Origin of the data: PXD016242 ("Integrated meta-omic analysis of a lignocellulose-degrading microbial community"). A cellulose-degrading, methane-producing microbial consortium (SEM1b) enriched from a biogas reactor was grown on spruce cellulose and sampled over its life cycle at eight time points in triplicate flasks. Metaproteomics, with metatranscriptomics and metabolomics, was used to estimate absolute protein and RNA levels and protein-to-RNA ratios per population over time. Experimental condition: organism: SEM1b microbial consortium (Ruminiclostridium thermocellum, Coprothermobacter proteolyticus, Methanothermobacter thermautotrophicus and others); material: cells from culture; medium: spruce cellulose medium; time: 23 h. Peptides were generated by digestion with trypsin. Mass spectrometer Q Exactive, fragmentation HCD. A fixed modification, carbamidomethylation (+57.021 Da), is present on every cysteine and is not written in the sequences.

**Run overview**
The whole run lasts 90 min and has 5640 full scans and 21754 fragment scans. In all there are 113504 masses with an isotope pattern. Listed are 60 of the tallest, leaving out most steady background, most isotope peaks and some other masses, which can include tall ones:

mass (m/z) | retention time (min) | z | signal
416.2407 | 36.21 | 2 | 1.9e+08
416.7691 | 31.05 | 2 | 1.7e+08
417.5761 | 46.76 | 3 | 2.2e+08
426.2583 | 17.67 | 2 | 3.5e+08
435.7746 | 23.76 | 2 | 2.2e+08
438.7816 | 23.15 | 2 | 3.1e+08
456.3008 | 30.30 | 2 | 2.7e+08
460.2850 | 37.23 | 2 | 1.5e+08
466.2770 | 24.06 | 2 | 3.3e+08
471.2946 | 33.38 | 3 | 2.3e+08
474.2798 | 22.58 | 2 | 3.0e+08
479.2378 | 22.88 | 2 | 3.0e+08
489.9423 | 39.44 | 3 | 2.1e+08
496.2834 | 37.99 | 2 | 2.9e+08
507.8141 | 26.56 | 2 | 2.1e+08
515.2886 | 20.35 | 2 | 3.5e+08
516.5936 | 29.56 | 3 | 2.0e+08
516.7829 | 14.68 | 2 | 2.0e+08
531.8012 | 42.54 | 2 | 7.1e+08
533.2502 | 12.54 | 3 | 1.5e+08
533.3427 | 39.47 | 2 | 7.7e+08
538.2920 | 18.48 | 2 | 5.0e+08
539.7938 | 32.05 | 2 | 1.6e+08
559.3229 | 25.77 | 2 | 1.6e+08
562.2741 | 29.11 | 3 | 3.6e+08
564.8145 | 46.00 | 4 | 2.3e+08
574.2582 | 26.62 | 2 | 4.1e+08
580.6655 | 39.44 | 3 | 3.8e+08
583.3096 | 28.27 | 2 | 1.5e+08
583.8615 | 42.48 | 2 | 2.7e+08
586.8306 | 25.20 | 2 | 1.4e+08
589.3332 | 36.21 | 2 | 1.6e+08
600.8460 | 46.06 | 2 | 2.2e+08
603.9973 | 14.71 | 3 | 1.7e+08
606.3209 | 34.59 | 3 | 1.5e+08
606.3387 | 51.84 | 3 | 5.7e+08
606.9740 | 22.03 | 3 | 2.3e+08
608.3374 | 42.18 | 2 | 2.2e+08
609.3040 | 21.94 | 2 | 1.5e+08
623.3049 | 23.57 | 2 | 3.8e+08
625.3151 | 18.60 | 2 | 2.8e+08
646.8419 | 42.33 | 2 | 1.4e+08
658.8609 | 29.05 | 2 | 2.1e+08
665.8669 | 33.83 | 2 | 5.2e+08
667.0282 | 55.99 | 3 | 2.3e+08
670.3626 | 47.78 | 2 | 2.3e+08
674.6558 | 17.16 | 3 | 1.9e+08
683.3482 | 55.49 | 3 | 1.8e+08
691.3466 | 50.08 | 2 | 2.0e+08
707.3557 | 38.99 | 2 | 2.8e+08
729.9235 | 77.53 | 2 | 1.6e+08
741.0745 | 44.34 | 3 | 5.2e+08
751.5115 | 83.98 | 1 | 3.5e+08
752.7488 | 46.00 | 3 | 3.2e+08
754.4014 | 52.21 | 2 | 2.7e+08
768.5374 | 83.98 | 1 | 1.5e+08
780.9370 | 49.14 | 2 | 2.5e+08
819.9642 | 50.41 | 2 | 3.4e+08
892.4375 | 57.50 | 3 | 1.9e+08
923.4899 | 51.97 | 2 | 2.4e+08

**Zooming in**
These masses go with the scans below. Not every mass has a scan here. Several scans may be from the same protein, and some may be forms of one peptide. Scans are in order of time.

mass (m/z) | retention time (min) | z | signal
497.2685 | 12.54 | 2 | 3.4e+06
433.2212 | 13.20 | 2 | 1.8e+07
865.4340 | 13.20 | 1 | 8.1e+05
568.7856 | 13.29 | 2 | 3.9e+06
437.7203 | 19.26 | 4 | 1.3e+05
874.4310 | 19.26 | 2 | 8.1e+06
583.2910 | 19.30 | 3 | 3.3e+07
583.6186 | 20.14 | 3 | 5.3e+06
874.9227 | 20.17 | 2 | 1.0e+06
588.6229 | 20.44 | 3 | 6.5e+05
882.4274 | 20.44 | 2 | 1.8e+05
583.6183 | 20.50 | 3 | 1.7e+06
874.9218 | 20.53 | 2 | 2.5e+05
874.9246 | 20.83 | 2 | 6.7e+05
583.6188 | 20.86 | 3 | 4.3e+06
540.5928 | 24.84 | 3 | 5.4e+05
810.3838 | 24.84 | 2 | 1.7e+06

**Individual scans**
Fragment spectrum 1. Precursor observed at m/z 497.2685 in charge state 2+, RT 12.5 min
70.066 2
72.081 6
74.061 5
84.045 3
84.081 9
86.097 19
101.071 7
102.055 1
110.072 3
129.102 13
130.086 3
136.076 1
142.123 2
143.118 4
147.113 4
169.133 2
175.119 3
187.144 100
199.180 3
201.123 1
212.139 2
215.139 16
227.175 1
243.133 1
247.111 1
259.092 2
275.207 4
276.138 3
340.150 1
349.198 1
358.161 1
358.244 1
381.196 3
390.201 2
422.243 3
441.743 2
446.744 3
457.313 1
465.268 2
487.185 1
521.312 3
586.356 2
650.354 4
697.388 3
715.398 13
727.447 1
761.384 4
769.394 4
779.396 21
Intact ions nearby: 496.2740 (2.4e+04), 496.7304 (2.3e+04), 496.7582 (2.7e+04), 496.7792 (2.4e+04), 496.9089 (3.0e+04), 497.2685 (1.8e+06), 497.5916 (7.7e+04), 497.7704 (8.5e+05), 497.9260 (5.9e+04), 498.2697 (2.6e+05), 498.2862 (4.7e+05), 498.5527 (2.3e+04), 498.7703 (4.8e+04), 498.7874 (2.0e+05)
Top candidate: TIEEVM(+15.99)KK 0.99
Peak annotations:
72.081,imm(V)
74.061,a1
84.045,imm(E-H2O)
84.081,imm(K-NH3)
86.097,imm(L/I)
102.055,imm(E)
129.102,y1-H2O
130.086,y1-NH3
147.113,y1
187.144,a2
215.139,b2
243.133,internal IE
247.111,internal VM(+15.99)
259.092,internal EE
275.207,y2
276.138,internal M(+15.99)K
340.150,internal EEV-H2O
358.161,internal EEV
358.244,y3-CH4SO
381.196,y6-H2O^2
390.201,y6^2
422.243,y3
446.744,y7^2
457.313,y4-CH4SO
465.268,precursor-CH4SO^2
521.312,y4
586.356,y5-CH4SO
650.354,y5
715.398,y6-CH4SO
761.384,y6-H2O
779.396,y6

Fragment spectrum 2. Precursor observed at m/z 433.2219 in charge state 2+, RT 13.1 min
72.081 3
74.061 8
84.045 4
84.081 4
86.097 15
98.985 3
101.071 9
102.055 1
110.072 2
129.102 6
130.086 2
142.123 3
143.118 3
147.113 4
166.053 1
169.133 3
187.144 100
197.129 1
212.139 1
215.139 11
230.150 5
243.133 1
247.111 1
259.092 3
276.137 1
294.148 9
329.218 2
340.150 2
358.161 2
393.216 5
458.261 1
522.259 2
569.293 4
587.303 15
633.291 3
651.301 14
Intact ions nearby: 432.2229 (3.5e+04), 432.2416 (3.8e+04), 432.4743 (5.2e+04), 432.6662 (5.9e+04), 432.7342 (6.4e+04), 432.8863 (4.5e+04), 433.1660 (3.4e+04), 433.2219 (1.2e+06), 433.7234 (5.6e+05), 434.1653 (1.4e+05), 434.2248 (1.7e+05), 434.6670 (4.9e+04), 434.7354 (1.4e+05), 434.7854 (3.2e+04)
Against scan 1, the neutral mass is about 128.09 Da lighter. Shared peaks include that scan's b2 and y1. Moved by the same mass: that scan's y3 to 294.148 (y2 here), y4 to 393.216 (y3 here), y5 to 522.259 (y4 here), y6 to 651.301 (y5 here).
Top candidate: TIEEVM(+15.99)K 0.99
Peak annotations:
72.081,imm(V)
74.061,a1
84.045,imm(E-H2O)
84.081,imm(K-NH3)
86.097,imm(L/I)
102.055,imm(E)
129.102,y1-H2O
130.086,y1-NH3
147.113,y1
187.144,a2
197.129,b2-H2O
215.139,b2
230.150,y2-CH4SO
243.133,internal IE
247.111,internal VM(+15.99)
259.092,internal EE
276.137,y2-H2O
294.148,y2
329.218,y3-CH4SO
340.150,internal EEV-H2O
358.161,internal EEV
393.216,y3
458.261,y4-CH4SO
522.259,y4
587.303,y5-CH4SO
633.291,y5-H2O
651.301,y5

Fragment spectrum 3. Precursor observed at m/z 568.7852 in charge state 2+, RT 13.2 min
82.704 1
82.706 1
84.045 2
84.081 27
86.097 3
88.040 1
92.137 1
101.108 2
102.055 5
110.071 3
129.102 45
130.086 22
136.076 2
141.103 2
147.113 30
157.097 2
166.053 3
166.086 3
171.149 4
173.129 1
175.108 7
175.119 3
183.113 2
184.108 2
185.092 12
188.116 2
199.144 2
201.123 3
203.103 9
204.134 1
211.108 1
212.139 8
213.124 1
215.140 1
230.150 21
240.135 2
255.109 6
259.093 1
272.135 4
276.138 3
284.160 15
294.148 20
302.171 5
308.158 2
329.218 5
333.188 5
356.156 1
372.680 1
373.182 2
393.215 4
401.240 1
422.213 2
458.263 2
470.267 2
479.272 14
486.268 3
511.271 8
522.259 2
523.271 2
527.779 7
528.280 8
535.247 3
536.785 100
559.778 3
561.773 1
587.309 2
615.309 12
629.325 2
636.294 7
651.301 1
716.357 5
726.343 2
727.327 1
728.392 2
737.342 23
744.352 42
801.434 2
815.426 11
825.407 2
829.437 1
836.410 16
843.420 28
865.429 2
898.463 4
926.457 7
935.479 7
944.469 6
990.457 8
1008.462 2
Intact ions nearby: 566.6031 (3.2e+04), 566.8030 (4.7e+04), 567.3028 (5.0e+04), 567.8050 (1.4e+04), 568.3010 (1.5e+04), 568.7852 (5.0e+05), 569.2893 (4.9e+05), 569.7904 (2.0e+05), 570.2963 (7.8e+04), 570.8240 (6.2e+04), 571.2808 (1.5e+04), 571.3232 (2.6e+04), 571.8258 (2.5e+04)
Compared with scan 2, the neutral mass is about 271.13 Da heavier. Shared peaks include that scan's y1, y2, y3, y4 and y5. Moved by the same mass: that scan's b2 to 486.268 (b4 here).
Top candidate: DRTIEEVM(+15.99)K 0.99
Peak annotations:
84.045,imm(E-H2O)
84.081,imm(K-NH3)
86.097,imm(L/I)
88.040,a1
101.108,imm(K)
102.055,imm(E)
129.102,y1-H2O
130.086,y1-NH3
147.113,y1
230.150,y2-CH4SO
255.109,b2-NH3
272.135,b2
276.138,y2-H2O
294.148,y2
308.158,b5^2
329.218,y3-CH4SO
356.156,b3-NH3
372.680,b6^2
373.182,b3
393.215,y3
422.213,b7^2
458.263,y4-CH4SO
479.272,y8-CH4SO^2
486.268,b4
511.271,y8^2
522.259,y4
536.785,precursor-CH4SO^2
559.778,precursor-H2O^2
615.309,b5
651.301,y5
716.357,a6
726.343,b6-H2O
727.327,b6-NH3
744.352,b6
801.434,y7-CH4SO
815.426,a7
825.407,b7-H2O
843.420,b7
865.429,y7
926.457,b8-CH4SO
990.457,b8

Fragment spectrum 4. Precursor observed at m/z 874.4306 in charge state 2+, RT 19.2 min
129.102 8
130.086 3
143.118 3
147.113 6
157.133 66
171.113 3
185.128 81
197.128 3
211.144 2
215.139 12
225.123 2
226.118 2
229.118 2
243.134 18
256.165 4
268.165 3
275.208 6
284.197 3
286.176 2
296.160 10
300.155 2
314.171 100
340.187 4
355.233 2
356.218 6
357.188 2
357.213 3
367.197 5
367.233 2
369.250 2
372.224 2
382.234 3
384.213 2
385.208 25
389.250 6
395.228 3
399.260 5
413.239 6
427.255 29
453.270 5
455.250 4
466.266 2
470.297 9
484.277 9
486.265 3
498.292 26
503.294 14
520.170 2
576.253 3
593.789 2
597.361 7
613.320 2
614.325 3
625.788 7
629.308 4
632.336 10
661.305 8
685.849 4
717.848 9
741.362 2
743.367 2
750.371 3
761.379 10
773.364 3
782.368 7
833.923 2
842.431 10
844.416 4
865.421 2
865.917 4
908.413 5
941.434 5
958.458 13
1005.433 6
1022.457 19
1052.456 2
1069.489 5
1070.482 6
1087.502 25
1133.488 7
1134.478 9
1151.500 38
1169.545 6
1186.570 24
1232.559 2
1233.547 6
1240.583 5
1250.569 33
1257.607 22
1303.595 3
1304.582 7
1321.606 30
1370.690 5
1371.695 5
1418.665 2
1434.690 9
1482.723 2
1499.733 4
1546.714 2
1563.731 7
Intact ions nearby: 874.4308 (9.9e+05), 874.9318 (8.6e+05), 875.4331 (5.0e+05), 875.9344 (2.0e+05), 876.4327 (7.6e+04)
Top candidate: AIELAVENM(+15.99)EENNKK 0.99
Peak annotations:
129.102,y1-H2O
130.086,y1-NH3
143.118,internal AV-CO
147.113,y1
157.133,a2
171.113,internal AV
185.128,b2
215.139,internal IE-CO
225.123,internal IE-H2O
229.118,internal VE
243.134,internal IE
275.208,y2
284.197,internal LAV
286.176,a3
296.160,b3-H2O
300.155,internal AVE
314.171,b3
356.218,internal IEL
357.188,internal NNK
372.224,y3-NH3
389.250,y3
399.260,a4
413.239,internal ELAV
427.255,b4
470.297,a5
486.265,y4-NH3
498.292,b5
503.294,y4
520.170,internal ENM(+15.99)E
576.253,y9^2
593.789,y10-CH4SO^2
597.361,b6
614.325,y5-H2O
625.788,y10^2
629.308,y11-CH4SO^2
632.336,y5
661.305,y11^2
685.849,y12-CH4SO^2
717.848,y12^2
743.367,y6-H2O
750.371,y13-CH4SO^2
761.379,y6
773.364,y13-H2O^2
782.368,y13^2
842.431,precursor-CH4SO^2
844.416,y7-CH4SO
865.421,precursor-H2O^2
865.917,precursor-NH3^2
908.413,y7
958.458,y8-CH4SO
1005.433,y8-NH3
1022.457,y8
1087.502,y9-CH4SO
1133.488,y9-H2O
1134.478,y9-NH3
1151.500,y9
1186.570,y10-CH4SO
1232.559,y10-H2O
1233.547,y10-NH3
1250.569,y10
1257.607,y11-CH4SO
1303.595,y11-H2O
1304.582,y11-NH3
1321.606,y11
1370.690,y12-CH4SO
1371.695,y12-CH4SO iso1
1434.690,y12
1499.733,y13-CH4SO
1546.714,y13-NH3
1563.731,y13

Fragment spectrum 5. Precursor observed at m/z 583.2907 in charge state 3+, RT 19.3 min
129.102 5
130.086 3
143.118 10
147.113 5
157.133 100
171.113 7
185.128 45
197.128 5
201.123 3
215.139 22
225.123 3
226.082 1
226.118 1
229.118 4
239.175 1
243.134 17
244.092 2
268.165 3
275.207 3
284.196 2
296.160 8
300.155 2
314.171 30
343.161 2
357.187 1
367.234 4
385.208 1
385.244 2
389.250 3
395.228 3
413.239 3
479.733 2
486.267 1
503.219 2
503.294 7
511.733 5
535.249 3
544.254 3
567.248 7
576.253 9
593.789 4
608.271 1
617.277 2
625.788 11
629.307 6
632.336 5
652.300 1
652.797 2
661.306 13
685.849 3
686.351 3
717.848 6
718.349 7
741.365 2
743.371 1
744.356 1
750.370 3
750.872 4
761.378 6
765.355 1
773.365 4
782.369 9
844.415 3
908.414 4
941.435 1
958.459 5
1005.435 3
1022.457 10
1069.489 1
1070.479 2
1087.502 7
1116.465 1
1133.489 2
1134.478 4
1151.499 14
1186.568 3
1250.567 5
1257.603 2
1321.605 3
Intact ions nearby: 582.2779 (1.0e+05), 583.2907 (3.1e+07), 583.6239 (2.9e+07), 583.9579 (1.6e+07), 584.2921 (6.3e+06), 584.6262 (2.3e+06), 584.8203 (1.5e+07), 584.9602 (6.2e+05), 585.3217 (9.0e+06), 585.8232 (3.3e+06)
The same neutral mass as scan 4, at another charge and at about the same time. Recurring here: that scan's y9, y9^2, y10, y10^2, y11, y11^2, y12^2 and y13^2.
Top candidate: AIELAVENM(+15.99)EENNKK 0.99
Peak annotations:
129.102,y1-H2O
130.086,y1-NH3
143.118,internal AV-CO
147.113,y1
157.133,a2
171.113,internal AV
185.128,b2
201.123,internal VE-CO
215.139,internal IE-CO
225.123,internal IE-H2O
226.082,internal EN-H2O
229.118,internal VE
243.134,internal IE
244.092,internal EN
275.207,y2
284.196,internal LAV
296.160,b3-H2O
300.155,internal AVE
314.171,b3
343.161,internal VEN
357.187,internal NNK
389.250,y3
413.239,internal ELAV
479.733,y8-CH4SO^2
486.267,y4-NH3
503.219,y8-NH3^2
503.294,y4
511.733,y8^2
544.254,y9-CH4SO^2
567.248,y9-H2O^2
576.253,y9^2
593.789,y10-CH4SO^2
617.277,y10-NH3^2
625.788,y10^2
629.307,y11-CH4SO^2
632.336,y5
652.300,y11-H2O^2
652.797,y11-NH3^2
661.306,y11^2
685.849,y12-CH4SO^2
686.351,y12-CH4SO^2 iso1
717.848,y12^2
718.349,y12^2 iso1
743.371,y6-H2O
744.356,y6-NH3
750.370,y13-CH4SO^2
750.872,y13-CH4SO^2 iso1
761.378,y6
773.365,y13-H2O^2
782.369,y13^2
844.415,y7-CH4SO
908.414,y7
958.459,y8-CH4SO
1005.435,y8-NH3
1022.457,y8
1087.502,y9-CH4SO
1133.489,y9-H2O
1134.478,y9-NH3
1151.499,y9
1186.568,y10-CH4SO
1250.567,y10
1257.603,y11-CH4SO
1321.605,y11

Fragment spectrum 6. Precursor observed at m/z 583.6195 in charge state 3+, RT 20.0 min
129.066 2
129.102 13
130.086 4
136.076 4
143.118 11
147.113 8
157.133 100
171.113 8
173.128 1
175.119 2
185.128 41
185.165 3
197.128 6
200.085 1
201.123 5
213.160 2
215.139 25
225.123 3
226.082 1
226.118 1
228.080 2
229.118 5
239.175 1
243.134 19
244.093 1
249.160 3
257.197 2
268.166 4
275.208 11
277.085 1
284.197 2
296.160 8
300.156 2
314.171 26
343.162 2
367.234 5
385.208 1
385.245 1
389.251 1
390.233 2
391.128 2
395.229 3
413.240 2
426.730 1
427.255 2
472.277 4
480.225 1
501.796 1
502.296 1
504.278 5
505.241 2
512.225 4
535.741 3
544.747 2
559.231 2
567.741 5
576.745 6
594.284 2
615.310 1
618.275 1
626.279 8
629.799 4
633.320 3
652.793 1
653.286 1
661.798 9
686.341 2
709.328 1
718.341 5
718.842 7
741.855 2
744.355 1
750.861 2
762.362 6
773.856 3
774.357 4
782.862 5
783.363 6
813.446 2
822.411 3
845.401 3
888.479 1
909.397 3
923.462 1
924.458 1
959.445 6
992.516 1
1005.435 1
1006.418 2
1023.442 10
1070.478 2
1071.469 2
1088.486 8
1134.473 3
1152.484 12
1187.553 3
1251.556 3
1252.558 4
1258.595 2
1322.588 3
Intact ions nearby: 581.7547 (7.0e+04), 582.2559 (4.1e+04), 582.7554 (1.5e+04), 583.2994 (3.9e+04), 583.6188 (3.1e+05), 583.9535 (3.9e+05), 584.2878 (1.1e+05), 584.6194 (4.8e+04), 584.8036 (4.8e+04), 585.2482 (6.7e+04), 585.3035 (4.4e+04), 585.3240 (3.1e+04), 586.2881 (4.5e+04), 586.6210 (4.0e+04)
Relative to scan 5, this peptide measures about 0.99 Da heavier. Recurring here: that scan's b2, b3, y1 and y2. Shifted by that mass: that scan's y3 to 390.233, y4 to 504.278, y5 to 633.320, y6 to 762.362, y7 to 909.397.
Top candidate: AIELAVENM(+15.99)EENN(+0.98)KK 0.55; else AIELAVENM(+15.99)EEN(+0.98)NKK 0.45
Peak annotations under the best match:
129.102,y1-H2O
130.086,y1-NH3
143.118,internal AV-CO
147.113,y1
157.133,a2
171.113,internal AV
185.128,b2
201.123,internal VE-CO
215.139,internal IE-CO
225.123,internal IE-H2O
226.082,internal EN-H2O
229.118,internal VE
243.134,internal IE
244.093,internal EN
257.197,y2-H2O
275.208,y2
277.085,internal M(+15.99)E
284.197,internal LAV
296.160,b3-H2O
300.156,internal AVE
314.171,b3
343.162,internal VEN
390.233,y3
391.128,internal ENM(+15.99)
413.240,internal ELAV
427.255,b4
480.225,y8-CH4SO^2
504.278,y4
512.225,y8^2
544.747,y9-CH4SO^2
567.741,y9-H2O^2
576.745,y9^2
594.284,y10-CH4SO^2
615.310,y5-H2O
626.279,y10^2
629.799,y11-CH4SO^2
633.320,y5
652.793,y11-H2O^2
653.286,y11-NH3^2
661.798,y11^2
686.341,y12-CH4SO^2
709.328,y12-H2O^2
718.341,y12^2
718.842,y12^2 iso1
744.355,y6-H2O
750.861,y13-CH4SO^2
762.362,y6
773.856,y13-H2O^2
774.357,y13-H2O^2 iso1
782.862,y13^2
783.363,y13^2 iso1
845.401,y7-CH4SO
909.397,y7
959.445,y8-CH4SO
1005.435,y8-H2O
1006.418,y8-NH3
1023.442,y8
1088.486,y9-CH4SO
1134.473,y9-H2O
1152.484,y9
1187.553,y10-CH4SO
1251.556,y10
1252.558,y10 iso1
1258.595,y11-CH4SO
1322.588,y11

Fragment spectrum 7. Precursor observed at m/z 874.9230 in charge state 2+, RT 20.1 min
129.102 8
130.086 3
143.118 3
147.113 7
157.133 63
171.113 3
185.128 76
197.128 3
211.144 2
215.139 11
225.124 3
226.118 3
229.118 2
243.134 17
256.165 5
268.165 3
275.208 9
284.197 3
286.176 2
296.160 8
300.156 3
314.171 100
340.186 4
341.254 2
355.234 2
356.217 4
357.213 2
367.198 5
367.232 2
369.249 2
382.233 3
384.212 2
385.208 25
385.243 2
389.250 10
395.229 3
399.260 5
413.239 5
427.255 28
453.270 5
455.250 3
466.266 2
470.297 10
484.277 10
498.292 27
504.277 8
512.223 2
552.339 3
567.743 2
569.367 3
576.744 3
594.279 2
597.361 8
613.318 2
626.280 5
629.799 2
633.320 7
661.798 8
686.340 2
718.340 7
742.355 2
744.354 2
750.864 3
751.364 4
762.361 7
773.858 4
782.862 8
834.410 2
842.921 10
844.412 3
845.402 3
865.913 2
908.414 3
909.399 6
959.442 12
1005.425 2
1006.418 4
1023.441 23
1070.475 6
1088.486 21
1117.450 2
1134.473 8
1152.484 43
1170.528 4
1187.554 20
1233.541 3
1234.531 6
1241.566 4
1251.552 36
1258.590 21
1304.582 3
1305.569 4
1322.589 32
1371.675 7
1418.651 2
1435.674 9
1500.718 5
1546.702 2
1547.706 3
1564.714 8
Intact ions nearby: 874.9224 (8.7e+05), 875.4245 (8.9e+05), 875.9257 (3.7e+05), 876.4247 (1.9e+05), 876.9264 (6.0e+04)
Against scan 5, this peptide measures about 0.98 Da heavier. Shared peaks include that scan's b2, b3, y1, y2 and y3. Moved by the same mass: that scan's y4 to 504.277, y5 to 633.320, y6 to 762.361, y7 to 909.399, y8 to 1023.441.
Top candidate: AIELAVENM(+15.99)EEN(+0.98)NKK 0.95
Peak annotations:
129.102,y1-H2O
130.086,y1-NH3
143.118,internal AV-CO
147.113,y1
157.133,a2
171.113,internal AV
185.128,b2
215.139,internal IE-CO
225.124,internal IE-H2O
229.118,internal VE
243.134,internal IE
275.208,y2
284.197,internal LAV
286.176,a3
296.160,b3-H2O
300.156,internal AVE
314.171,b3
356.217,internal IEL
389.250,y3
399.260,a4
413.239,internal ELAV
427.255,b4
470.297,a5
498.292,b5
504.277,y4
512.223,y8^2
567.743,y9-H2O^2
569.367,a6
576.744,y9^2
594.279,y10-CH4SO^2
597.361,b6
626.280,y10^2
629.799,y11-CH4SO^2
633.320,y5
661.798,y11^2
686.340,y12-CH4SO^2
718.340,y12^2
744.354,y6-H2O
750.864,y13-CH4SO^2
751.364,y13-CH4SO^2 iso1
762.361,y6
773.858,y13-H2O^2
782.862,y13^2
842.921,precursor-CH4SO^2
845.402,y7-CH4SO
865.913,precursor-H2O^2
909.399,y7
959.442,y8-CH4SO
1005.425,y8-H2O
1006.418,y8-NH3
1023.441,y8
1088.486,y9-CH4SO
1134.473,y9-H2O
1152.484,y9
1187.554,y10-CH4SO
1233.541,y10-H2O
1234.531,y10-NH3
1251.552,y10
1258.590,y11-CH4SO
1304.582,y11-H2O
1305.569,y11-NH3
1322.589,y11
1371.675,y12-CH4SO
1418.651,y12-NH3
1435.674,y12
1500.718,y13-CH4SO
1546.702,y13-H2O
1547.706,y13-H2O iso1
1564.714,y13

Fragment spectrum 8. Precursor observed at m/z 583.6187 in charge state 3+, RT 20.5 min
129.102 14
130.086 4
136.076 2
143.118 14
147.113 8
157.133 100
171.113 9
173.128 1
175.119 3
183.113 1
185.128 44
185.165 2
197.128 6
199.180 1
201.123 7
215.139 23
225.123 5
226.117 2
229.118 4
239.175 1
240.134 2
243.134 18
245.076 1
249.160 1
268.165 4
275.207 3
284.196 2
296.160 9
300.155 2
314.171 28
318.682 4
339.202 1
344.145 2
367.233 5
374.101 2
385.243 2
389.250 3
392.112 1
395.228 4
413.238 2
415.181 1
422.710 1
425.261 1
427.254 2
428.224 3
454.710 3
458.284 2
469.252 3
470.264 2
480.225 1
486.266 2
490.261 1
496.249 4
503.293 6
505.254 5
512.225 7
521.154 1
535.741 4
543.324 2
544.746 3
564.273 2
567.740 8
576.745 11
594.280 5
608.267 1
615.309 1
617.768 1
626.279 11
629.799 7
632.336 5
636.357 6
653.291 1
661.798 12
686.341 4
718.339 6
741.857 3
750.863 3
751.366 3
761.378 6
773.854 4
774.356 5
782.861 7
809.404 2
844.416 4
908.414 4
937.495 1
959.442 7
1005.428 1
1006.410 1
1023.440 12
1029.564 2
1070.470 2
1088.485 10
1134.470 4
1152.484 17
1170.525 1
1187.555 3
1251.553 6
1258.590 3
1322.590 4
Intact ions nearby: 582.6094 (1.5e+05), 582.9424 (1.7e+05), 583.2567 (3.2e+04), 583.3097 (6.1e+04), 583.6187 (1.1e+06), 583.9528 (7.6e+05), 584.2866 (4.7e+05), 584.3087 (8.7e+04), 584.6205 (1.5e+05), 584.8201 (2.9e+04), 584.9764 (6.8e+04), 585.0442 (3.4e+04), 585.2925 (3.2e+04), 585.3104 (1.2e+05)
The same neutral mass as scan 7, in a different charge state and at about the same time. A modification may sit on another residue here, which would move the fragments between the two sites. Recurring here: that scan's y9, y9^2, y10, y10^2, y11, y11^2, y12^2 and y13^2.
Top candidate: AIELAVEN(+0.98)M(+15.99)EENNKK 0.99
Peak annotations:
129.102,y1-H2O
130.086,y1-NH3
143.118,internal AV-CO
147.113,y1
157.133,a2
171.113,internal AV
185.128,b2
201.123,internal VE-CO
215.139,internal IE-CO
225.123,internal IE-H2O
229.118,internal VE
243.134,internal IE
245.076,internal EN(+0.98)
275.207,y2
284.196,internal LAV
296.160,b3-H2O
300.155,internal AVE
314.171,b3
344.145,internal VEN(+0.98)
374.101,internal EN(+0.98)M(+15.99)-H2O
389.250,y3
392.112,internal EN(+0.98)M(+15.99)
413.238,internal ELAV
415.181,internal AVEN(+0.98)
422.710,y7-CH4SO^2
427.254,b4
454.710,y7^2
480.225,y8-CH4SO^2
486.266,y4-NH3
503.293,y4
512.225,y8^2
521.154,internal EN(+0.98)M(+15.99)E
544.746,y9-CH4SO^2
567.740,y9-H2O^2
576.745,y9^2
594.280,y10-CH4SO^2
615.309,y5-NH3
617.768,y10-NH3^2
626.279,y10^2
629.799,y11-CH4SO^2
632.336,y5
653.291,y11-NH3^2
661.798,y11^2
686.341,y12-CH4SO^2
718.339,y12^2
750.863,y13-CH4SO^2
751.366,y13-CH4SO^2 iso1
761.378,y6
773.854,y13-H2O^2
774.356,y13-H2O^2 iso1
782.861,y13^2
844.416,y7-CH4SO
908.414,y7
959.442,y8-CH4SO
1005.428,y8-H2O
1006.410,y8-NH3
1023.440,y8
1088.485,y9-CH4SO
1134.470,y9-H2O
1152.484,y9
1187.555,y10-CH4SO
1251.553,y10
1258.590,y11-CH4SO
1322.590,y11

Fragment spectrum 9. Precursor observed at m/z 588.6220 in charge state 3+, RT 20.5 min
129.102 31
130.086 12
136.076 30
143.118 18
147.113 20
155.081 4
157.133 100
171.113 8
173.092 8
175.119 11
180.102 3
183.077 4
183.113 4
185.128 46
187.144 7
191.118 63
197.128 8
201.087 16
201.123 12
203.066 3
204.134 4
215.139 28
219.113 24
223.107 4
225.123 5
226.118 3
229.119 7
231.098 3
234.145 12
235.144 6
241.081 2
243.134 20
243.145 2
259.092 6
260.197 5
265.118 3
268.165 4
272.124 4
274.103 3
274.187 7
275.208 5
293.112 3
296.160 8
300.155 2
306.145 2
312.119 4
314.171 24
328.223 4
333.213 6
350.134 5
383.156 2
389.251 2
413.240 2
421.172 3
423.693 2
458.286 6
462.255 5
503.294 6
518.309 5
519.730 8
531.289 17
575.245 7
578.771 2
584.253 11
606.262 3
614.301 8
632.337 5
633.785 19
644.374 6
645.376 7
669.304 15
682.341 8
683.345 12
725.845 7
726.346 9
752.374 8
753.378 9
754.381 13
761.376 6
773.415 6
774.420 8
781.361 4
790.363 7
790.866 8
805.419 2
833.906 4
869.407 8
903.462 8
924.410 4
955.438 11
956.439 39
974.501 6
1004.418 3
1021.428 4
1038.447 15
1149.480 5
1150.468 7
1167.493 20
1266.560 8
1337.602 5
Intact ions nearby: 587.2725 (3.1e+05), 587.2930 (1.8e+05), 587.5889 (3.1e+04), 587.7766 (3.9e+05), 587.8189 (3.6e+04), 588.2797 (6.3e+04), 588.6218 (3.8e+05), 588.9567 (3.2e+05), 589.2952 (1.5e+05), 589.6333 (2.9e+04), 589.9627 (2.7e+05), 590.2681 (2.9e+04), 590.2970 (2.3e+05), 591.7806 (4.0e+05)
Compared with scan 5, this peptide measures about 15.99 Da heavier. Recurring here: scan 5's b2, b3, y1, y2, y3, y4, y5 and y6. Shifted by that mass, divided by the ion's charge: that scan's y7 to 924.410, y8 to 1038.447, y8^2 to 519.730, y9 to 1167.493, y9^2 to 584.253.
Top candidate: AIELAVENM(+31.99)EENNKK 0.90
Peak annotations:
129.102,y1-H2O
130.086,y1-NH3
147.113,y1
157.133,a2
185.128,b2
275.208,y2
296.160,b3-H2O
300.155,internal AVE
314.171,b3
389.251,y3
413.240,internal ELAV
503.294,y4
519.730,y8^2
575.245,y9-H2O^2
584.253,y9^2
632.337,y5
633.785,y10^2
669.304,y11^2
725.845,y12^2
726.346,y12^2 iso1
761.376,y6
781.361,y13-H2O^2
790.363,y13^2
790.866,y13^2 iso1
924.410,y7
1021.428,y8-NH3
1038.447,y8
1149.480,y9-H2O
1150.468,y9-NH3
1167.493,y9
1266.560,y10
1337.602,y11

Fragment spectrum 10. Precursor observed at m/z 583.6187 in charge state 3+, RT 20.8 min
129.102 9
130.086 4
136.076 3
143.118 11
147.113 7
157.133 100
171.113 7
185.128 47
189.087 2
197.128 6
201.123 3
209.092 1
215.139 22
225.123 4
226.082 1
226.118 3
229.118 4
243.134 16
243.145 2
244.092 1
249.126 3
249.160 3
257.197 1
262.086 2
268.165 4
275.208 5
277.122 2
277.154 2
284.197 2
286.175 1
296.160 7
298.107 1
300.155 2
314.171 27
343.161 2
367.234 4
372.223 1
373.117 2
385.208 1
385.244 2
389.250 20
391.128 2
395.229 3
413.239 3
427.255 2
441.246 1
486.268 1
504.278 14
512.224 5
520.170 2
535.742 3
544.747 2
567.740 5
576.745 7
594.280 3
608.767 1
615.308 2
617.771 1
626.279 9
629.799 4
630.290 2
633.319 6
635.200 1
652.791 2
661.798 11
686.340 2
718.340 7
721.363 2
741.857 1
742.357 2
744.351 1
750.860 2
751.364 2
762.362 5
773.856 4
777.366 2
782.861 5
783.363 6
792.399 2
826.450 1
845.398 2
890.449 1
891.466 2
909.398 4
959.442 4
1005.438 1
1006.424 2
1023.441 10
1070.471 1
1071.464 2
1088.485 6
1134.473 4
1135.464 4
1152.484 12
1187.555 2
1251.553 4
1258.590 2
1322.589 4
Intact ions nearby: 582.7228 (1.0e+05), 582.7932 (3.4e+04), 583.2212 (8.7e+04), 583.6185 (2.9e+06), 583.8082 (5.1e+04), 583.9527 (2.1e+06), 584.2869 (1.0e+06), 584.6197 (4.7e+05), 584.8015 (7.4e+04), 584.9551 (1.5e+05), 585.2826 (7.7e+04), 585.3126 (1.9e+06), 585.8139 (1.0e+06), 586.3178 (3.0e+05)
The same precursor as scan 8 and at about the same time. A modification may sit on another residue here, which would move the fragments between the two sites. Recurring here: scan 8's y9, y9^2, y10, y10^2, y11, y11^2, y12^2 and y13^2.
Top candidate: AIELAVENM(+15.99)EEN(+0.98)NKK 0.98
Peak annotations:
129.102,y1-H2O
130.086,y1-NH3
143.118,internal AV-CO
147.113,y1
157.133,a2
171.113,internal AV
185.128,b2
201.123,internal VE-CO
215.139,internal IE-CO
225.123,internal IE-H2O
226.082,internal EN-H2O
229.118,internal VE
243.134,internal IE
243.145,internal NK
244.092,internal EN
257.197,y2-H2O
262.086,internal NM(+15.99)
275.208,y2
284.197,internal LAV
286.175,a3
296.160,b3-H2O
300.155,internal AVE
314.171,b3
343.161,internal VEN
372.223,y3-NH3
373.117,internal ENM(+15.99)-H2O
389.250,y3
391.128,internal ENM(+15.99)
413.239,internal ELAV
427.255,b4
486.268,y4-H2O
504.278,y4
512.224,y8^2
520.170,internal ENM(+15.99)E
544.747,y9-CH4SO^2
567.740,y9-H2O^2
576.745,y9^2
594.280,y10-CH4SO^2
615.308,y5-H2O
617.771,y10-NH3^2
626.279,y10^2
629.799,y11-CH4SO^2
633.319,y5
652.791,y11-H2O^2
661.798,y11^2
686.340,y12-CH4SO^2
718.340,y12^2
744.351,y6-H2O
750.860,y13-CH4SO^2
751.364,y13-CH4SO^2 iso1
762.362,y6
773.856,y13-H2O^2
782.861,y13^2
783.363,y13^2 iso1
845.398,y7-CH4SO
909.398,y7
959.442,y8-CH4SO
1005.438,y8-H2O
1023.441,y8
1088.485,y9-CH4SO
1134.473,y9-H2O
1135.464,y9-NH3
1152.484,y9
1187.555,y10-CH4SO
1251.553,y10
1258.590,y11-CH4SO
1322.589,y11

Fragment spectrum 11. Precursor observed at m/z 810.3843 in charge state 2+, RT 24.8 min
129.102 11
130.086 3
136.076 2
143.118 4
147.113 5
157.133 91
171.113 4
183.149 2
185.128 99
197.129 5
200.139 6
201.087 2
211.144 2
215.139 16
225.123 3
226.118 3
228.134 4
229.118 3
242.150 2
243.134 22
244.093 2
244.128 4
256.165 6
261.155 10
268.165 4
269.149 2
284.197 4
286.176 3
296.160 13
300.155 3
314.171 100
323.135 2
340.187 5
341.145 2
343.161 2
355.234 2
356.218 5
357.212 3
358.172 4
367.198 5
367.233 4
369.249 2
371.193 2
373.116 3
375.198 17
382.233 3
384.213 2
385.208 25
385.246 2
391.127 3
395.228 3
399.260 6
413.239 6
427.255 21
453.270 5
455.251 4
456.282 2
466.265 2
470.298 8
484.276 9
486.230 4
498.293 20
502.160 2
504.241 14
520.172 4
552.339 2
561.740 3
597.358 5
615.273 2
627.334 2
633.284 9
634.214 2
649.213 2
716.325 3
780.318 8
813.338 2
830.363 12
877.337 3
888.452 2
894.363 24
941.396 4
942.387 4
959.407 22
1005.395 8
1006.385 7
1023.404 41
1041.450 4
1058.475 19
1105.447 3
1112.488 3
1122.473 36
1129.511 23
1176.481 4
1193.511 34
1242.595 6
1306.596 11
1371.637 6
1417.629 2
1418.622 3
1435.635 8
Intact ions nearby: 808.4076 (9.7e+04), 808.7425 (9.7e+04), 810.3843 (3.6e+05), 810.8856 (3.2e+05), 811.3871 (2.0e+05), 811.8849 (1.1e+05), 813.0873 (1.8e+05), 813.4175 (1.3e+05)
Relative to scan 4, the neutral mass is about 128.09 Da lighter. The peaks in common include scan 4's b2, b3, b4, b5, b6 and y1. Shifted by that mass: that scan's y3 to 261.155 (y2 here), y4 to 375.198 (y3 here), y5 to 504.241 (y4 here), y6 to 633.284 (y5 here), y7 to 780.318 (y6 here).
Top candidate: AIELAVENM(+15.99)EENNK 0.99
Peak annotations:
129.102,y1-H2O
130.086,y1-NH3
143.118,internal AV-CO
147.113,y1
157.133,a2
171.113,internal AV
185.128,b2
215.139,internal IE-CO
225.123,internal IE-H2O
229.118,internal VE
243.134,internal IE
244.093,internal EN
244.128,y2-NH3
261.155,y2
284.197,internal LAV
286.176,a3
296.160,b3-H2O
300.155,internal AVE
314.171,b3
343.161,internal VEN
356.218,internal IEL
358.172,y3-NH3
373.116,internal ENM(+15.99)-H2O
375.198,y3
391.127,internal ENM(+15.99)
399.260,a4
413.239,internal ELAV
427.255,b4
470.298,a5
486.230,y4-H2O
498.293,b5
504.241,y4
520.172,internal ENM(+15.99)E
561.740,y9^2
597.358,b6
615.273,y5-H2O
633.284,y5
716.325,y6-CH4SO
780.318,y6
830.363,y7-CH4SO
877.337,y7-NH3
894.363,y7
959.407,y8-CH4SO
1005.395,y8-H2O
1006.385,y8-NH3
1023.404,y8
1058.475,y9-CH4SO
1105.447,y9-NH3
1122.473,y9
1129.511,y10-CH4SO
1176.481,y10-NH3
1193.511,y10
1242.595,y11-CH4SO
1306.596,y11
1371.637,y12-CH4SO
1417.629,y12-H2O
1418.622,y12-NH3
1435.635,y12

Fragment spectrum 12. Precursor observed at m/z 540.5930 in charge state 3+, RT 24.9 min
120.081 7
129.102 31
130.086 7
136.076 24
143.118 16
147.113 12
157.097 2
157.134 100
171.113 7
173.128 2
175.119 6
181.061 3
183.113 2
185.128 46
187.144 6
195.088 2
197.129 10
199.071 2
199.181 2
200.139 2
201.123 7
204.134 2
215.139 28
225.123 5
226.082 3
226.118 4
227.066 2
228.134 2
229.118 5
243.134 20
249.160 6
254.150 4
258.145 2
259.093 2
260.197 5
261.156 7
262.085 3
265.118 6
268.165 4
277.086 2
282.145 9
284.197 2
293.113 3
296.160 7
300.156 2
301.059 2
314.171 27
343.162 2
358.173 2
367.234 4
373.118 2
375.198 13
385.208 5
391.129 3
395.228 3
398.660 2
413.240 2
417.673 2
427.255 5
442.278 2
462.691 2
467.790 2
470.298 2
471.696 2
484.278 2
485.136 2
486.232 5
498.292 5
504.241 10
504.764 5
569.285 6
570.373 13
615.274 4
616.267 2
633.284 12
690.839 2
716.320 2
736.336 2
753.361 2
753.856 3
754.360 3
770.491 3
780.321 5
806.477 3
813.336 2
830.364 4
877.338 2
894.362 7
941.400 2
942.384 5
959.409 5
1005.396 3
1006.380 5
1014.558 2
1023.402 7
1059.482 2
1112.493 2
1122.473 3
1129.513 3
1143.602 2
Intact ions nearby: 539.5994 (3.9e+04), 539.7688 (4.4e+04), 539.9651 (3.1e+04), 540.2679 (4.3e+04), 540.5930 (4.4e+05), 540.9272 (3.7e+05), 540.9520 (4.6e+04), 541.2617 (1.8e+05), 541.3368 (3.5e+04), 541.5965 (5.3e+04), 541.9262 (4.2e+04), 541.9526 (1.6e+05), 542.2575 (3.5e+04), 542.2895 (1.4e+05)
Same neutral mass as scan 11, at another charge and at about the same time. The peaks in common include scan 11's y2, y3, y4, y5, y6, y7, y8 and y9.
Top candidate: AIELAVENM(+15.99)EENNK 0.99
Peak annotations:
129.102,y1-H2O
130.086,y1-NH3
143.118,internal AV-CO
147.113,y1
157.134,a2
171.113,internal AV
185.128,b2
201.123,internal VE-CO
215.139,internal IE-CO
225.123,internal IE-H2O
229.118,internal VE
243.134,internal IE
259.093,internal EE
261.156,y2
262.085,internal NM(+15.99)
277.086,internal M(+15.99)E
282.145,internal AVE-H2O
284.197,internal LAV
296.160,b3-H2O
300.156,internal AVE
314.171,b3
343.162,internal VEN
358.173,y3-NH3
373.118,internal ENM(+15.99)-H2O
375.198,y3
391.129,internal ENM(+15.99)
413.240,internal ELAV
427.255,b4
470.298,a5
486.232,y4-H2O
498.292,b5
504.241,y4
615.274,y5-H2O
633.284,y5
716.320,y6-CH4SO
780.321,y6
830.364,y7-CH4SO
877.338,y7-NH3
894.362,y7
959.409,y8-CH4SO
1005.396,y8-H2O
1006.380,y8-NH3
1023.402,y8
1122.473,y9
1129.513,y10-CH4SO

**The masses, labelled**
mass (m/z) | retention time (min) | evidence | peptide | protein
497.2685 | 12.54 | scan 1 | TIEEVM(+15.99)KK | iscS
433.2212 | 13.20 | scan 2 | TIEEVM(+15.99)K | iscS
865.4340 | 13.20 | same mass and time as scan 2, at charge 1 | TIEEVM(+15.99)K | iscS
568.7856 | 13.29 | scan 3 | DRTIEEVM(+15.99)K | iscS
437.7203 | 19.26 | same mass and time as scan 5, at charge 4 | AIELAVENM(+15.99)EENNKK | iscS
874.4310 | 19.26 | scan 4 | AIELAVENM(+15.99)EENNKK | iscS
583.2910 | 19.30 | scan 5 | AIELAVENM(+15.99)EENNKK | iscS
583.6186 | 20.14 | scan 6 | AIELAVENM(+15.99)EENN(+0.98)KK (site uncertain) | iscS
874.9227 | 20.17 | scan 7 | AIELAVENM(+15.99)EEN(+0.98)NKK | iscS
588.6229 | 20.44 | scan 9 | AIELAVENM(+31.99)EENNKK | iscS
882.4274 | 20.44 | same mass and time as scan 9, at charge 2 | AIELAVENM(+31.99)EENNKK | iscS
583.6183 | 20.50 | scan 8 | AIELAVEN(+0.98)M(+15.99)EENNKK | iscS
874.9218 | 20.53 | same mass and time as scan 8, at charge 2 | AIELAVEN(+0.98)M(+15.99)EENNKK | iscS
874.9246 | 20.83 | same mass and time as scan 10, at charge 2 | AIELAVENM(+15.99)EEN(+0.98)NKK | iscS
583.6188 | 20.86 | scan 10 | AIELAVENM(+15.99)EEN(+0.98)NKK | iscS
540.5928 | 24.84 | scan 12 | AIELAVENM(+15.99)EENNK | iscS
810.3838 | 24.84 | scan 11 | AIELAVENM(+15.99)EENNK | iscS

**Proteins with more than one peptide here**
- Scans 1, 2, 3, 4, 5, 6, 7, 8, 9, 10, 11 and 12: 5 peptides of Cysteine desulfurase IscS (iscS, A3DDC6, Acetivibrio thermocellus). These scans cover residues 252-266 and 272-281 of its 394 residues.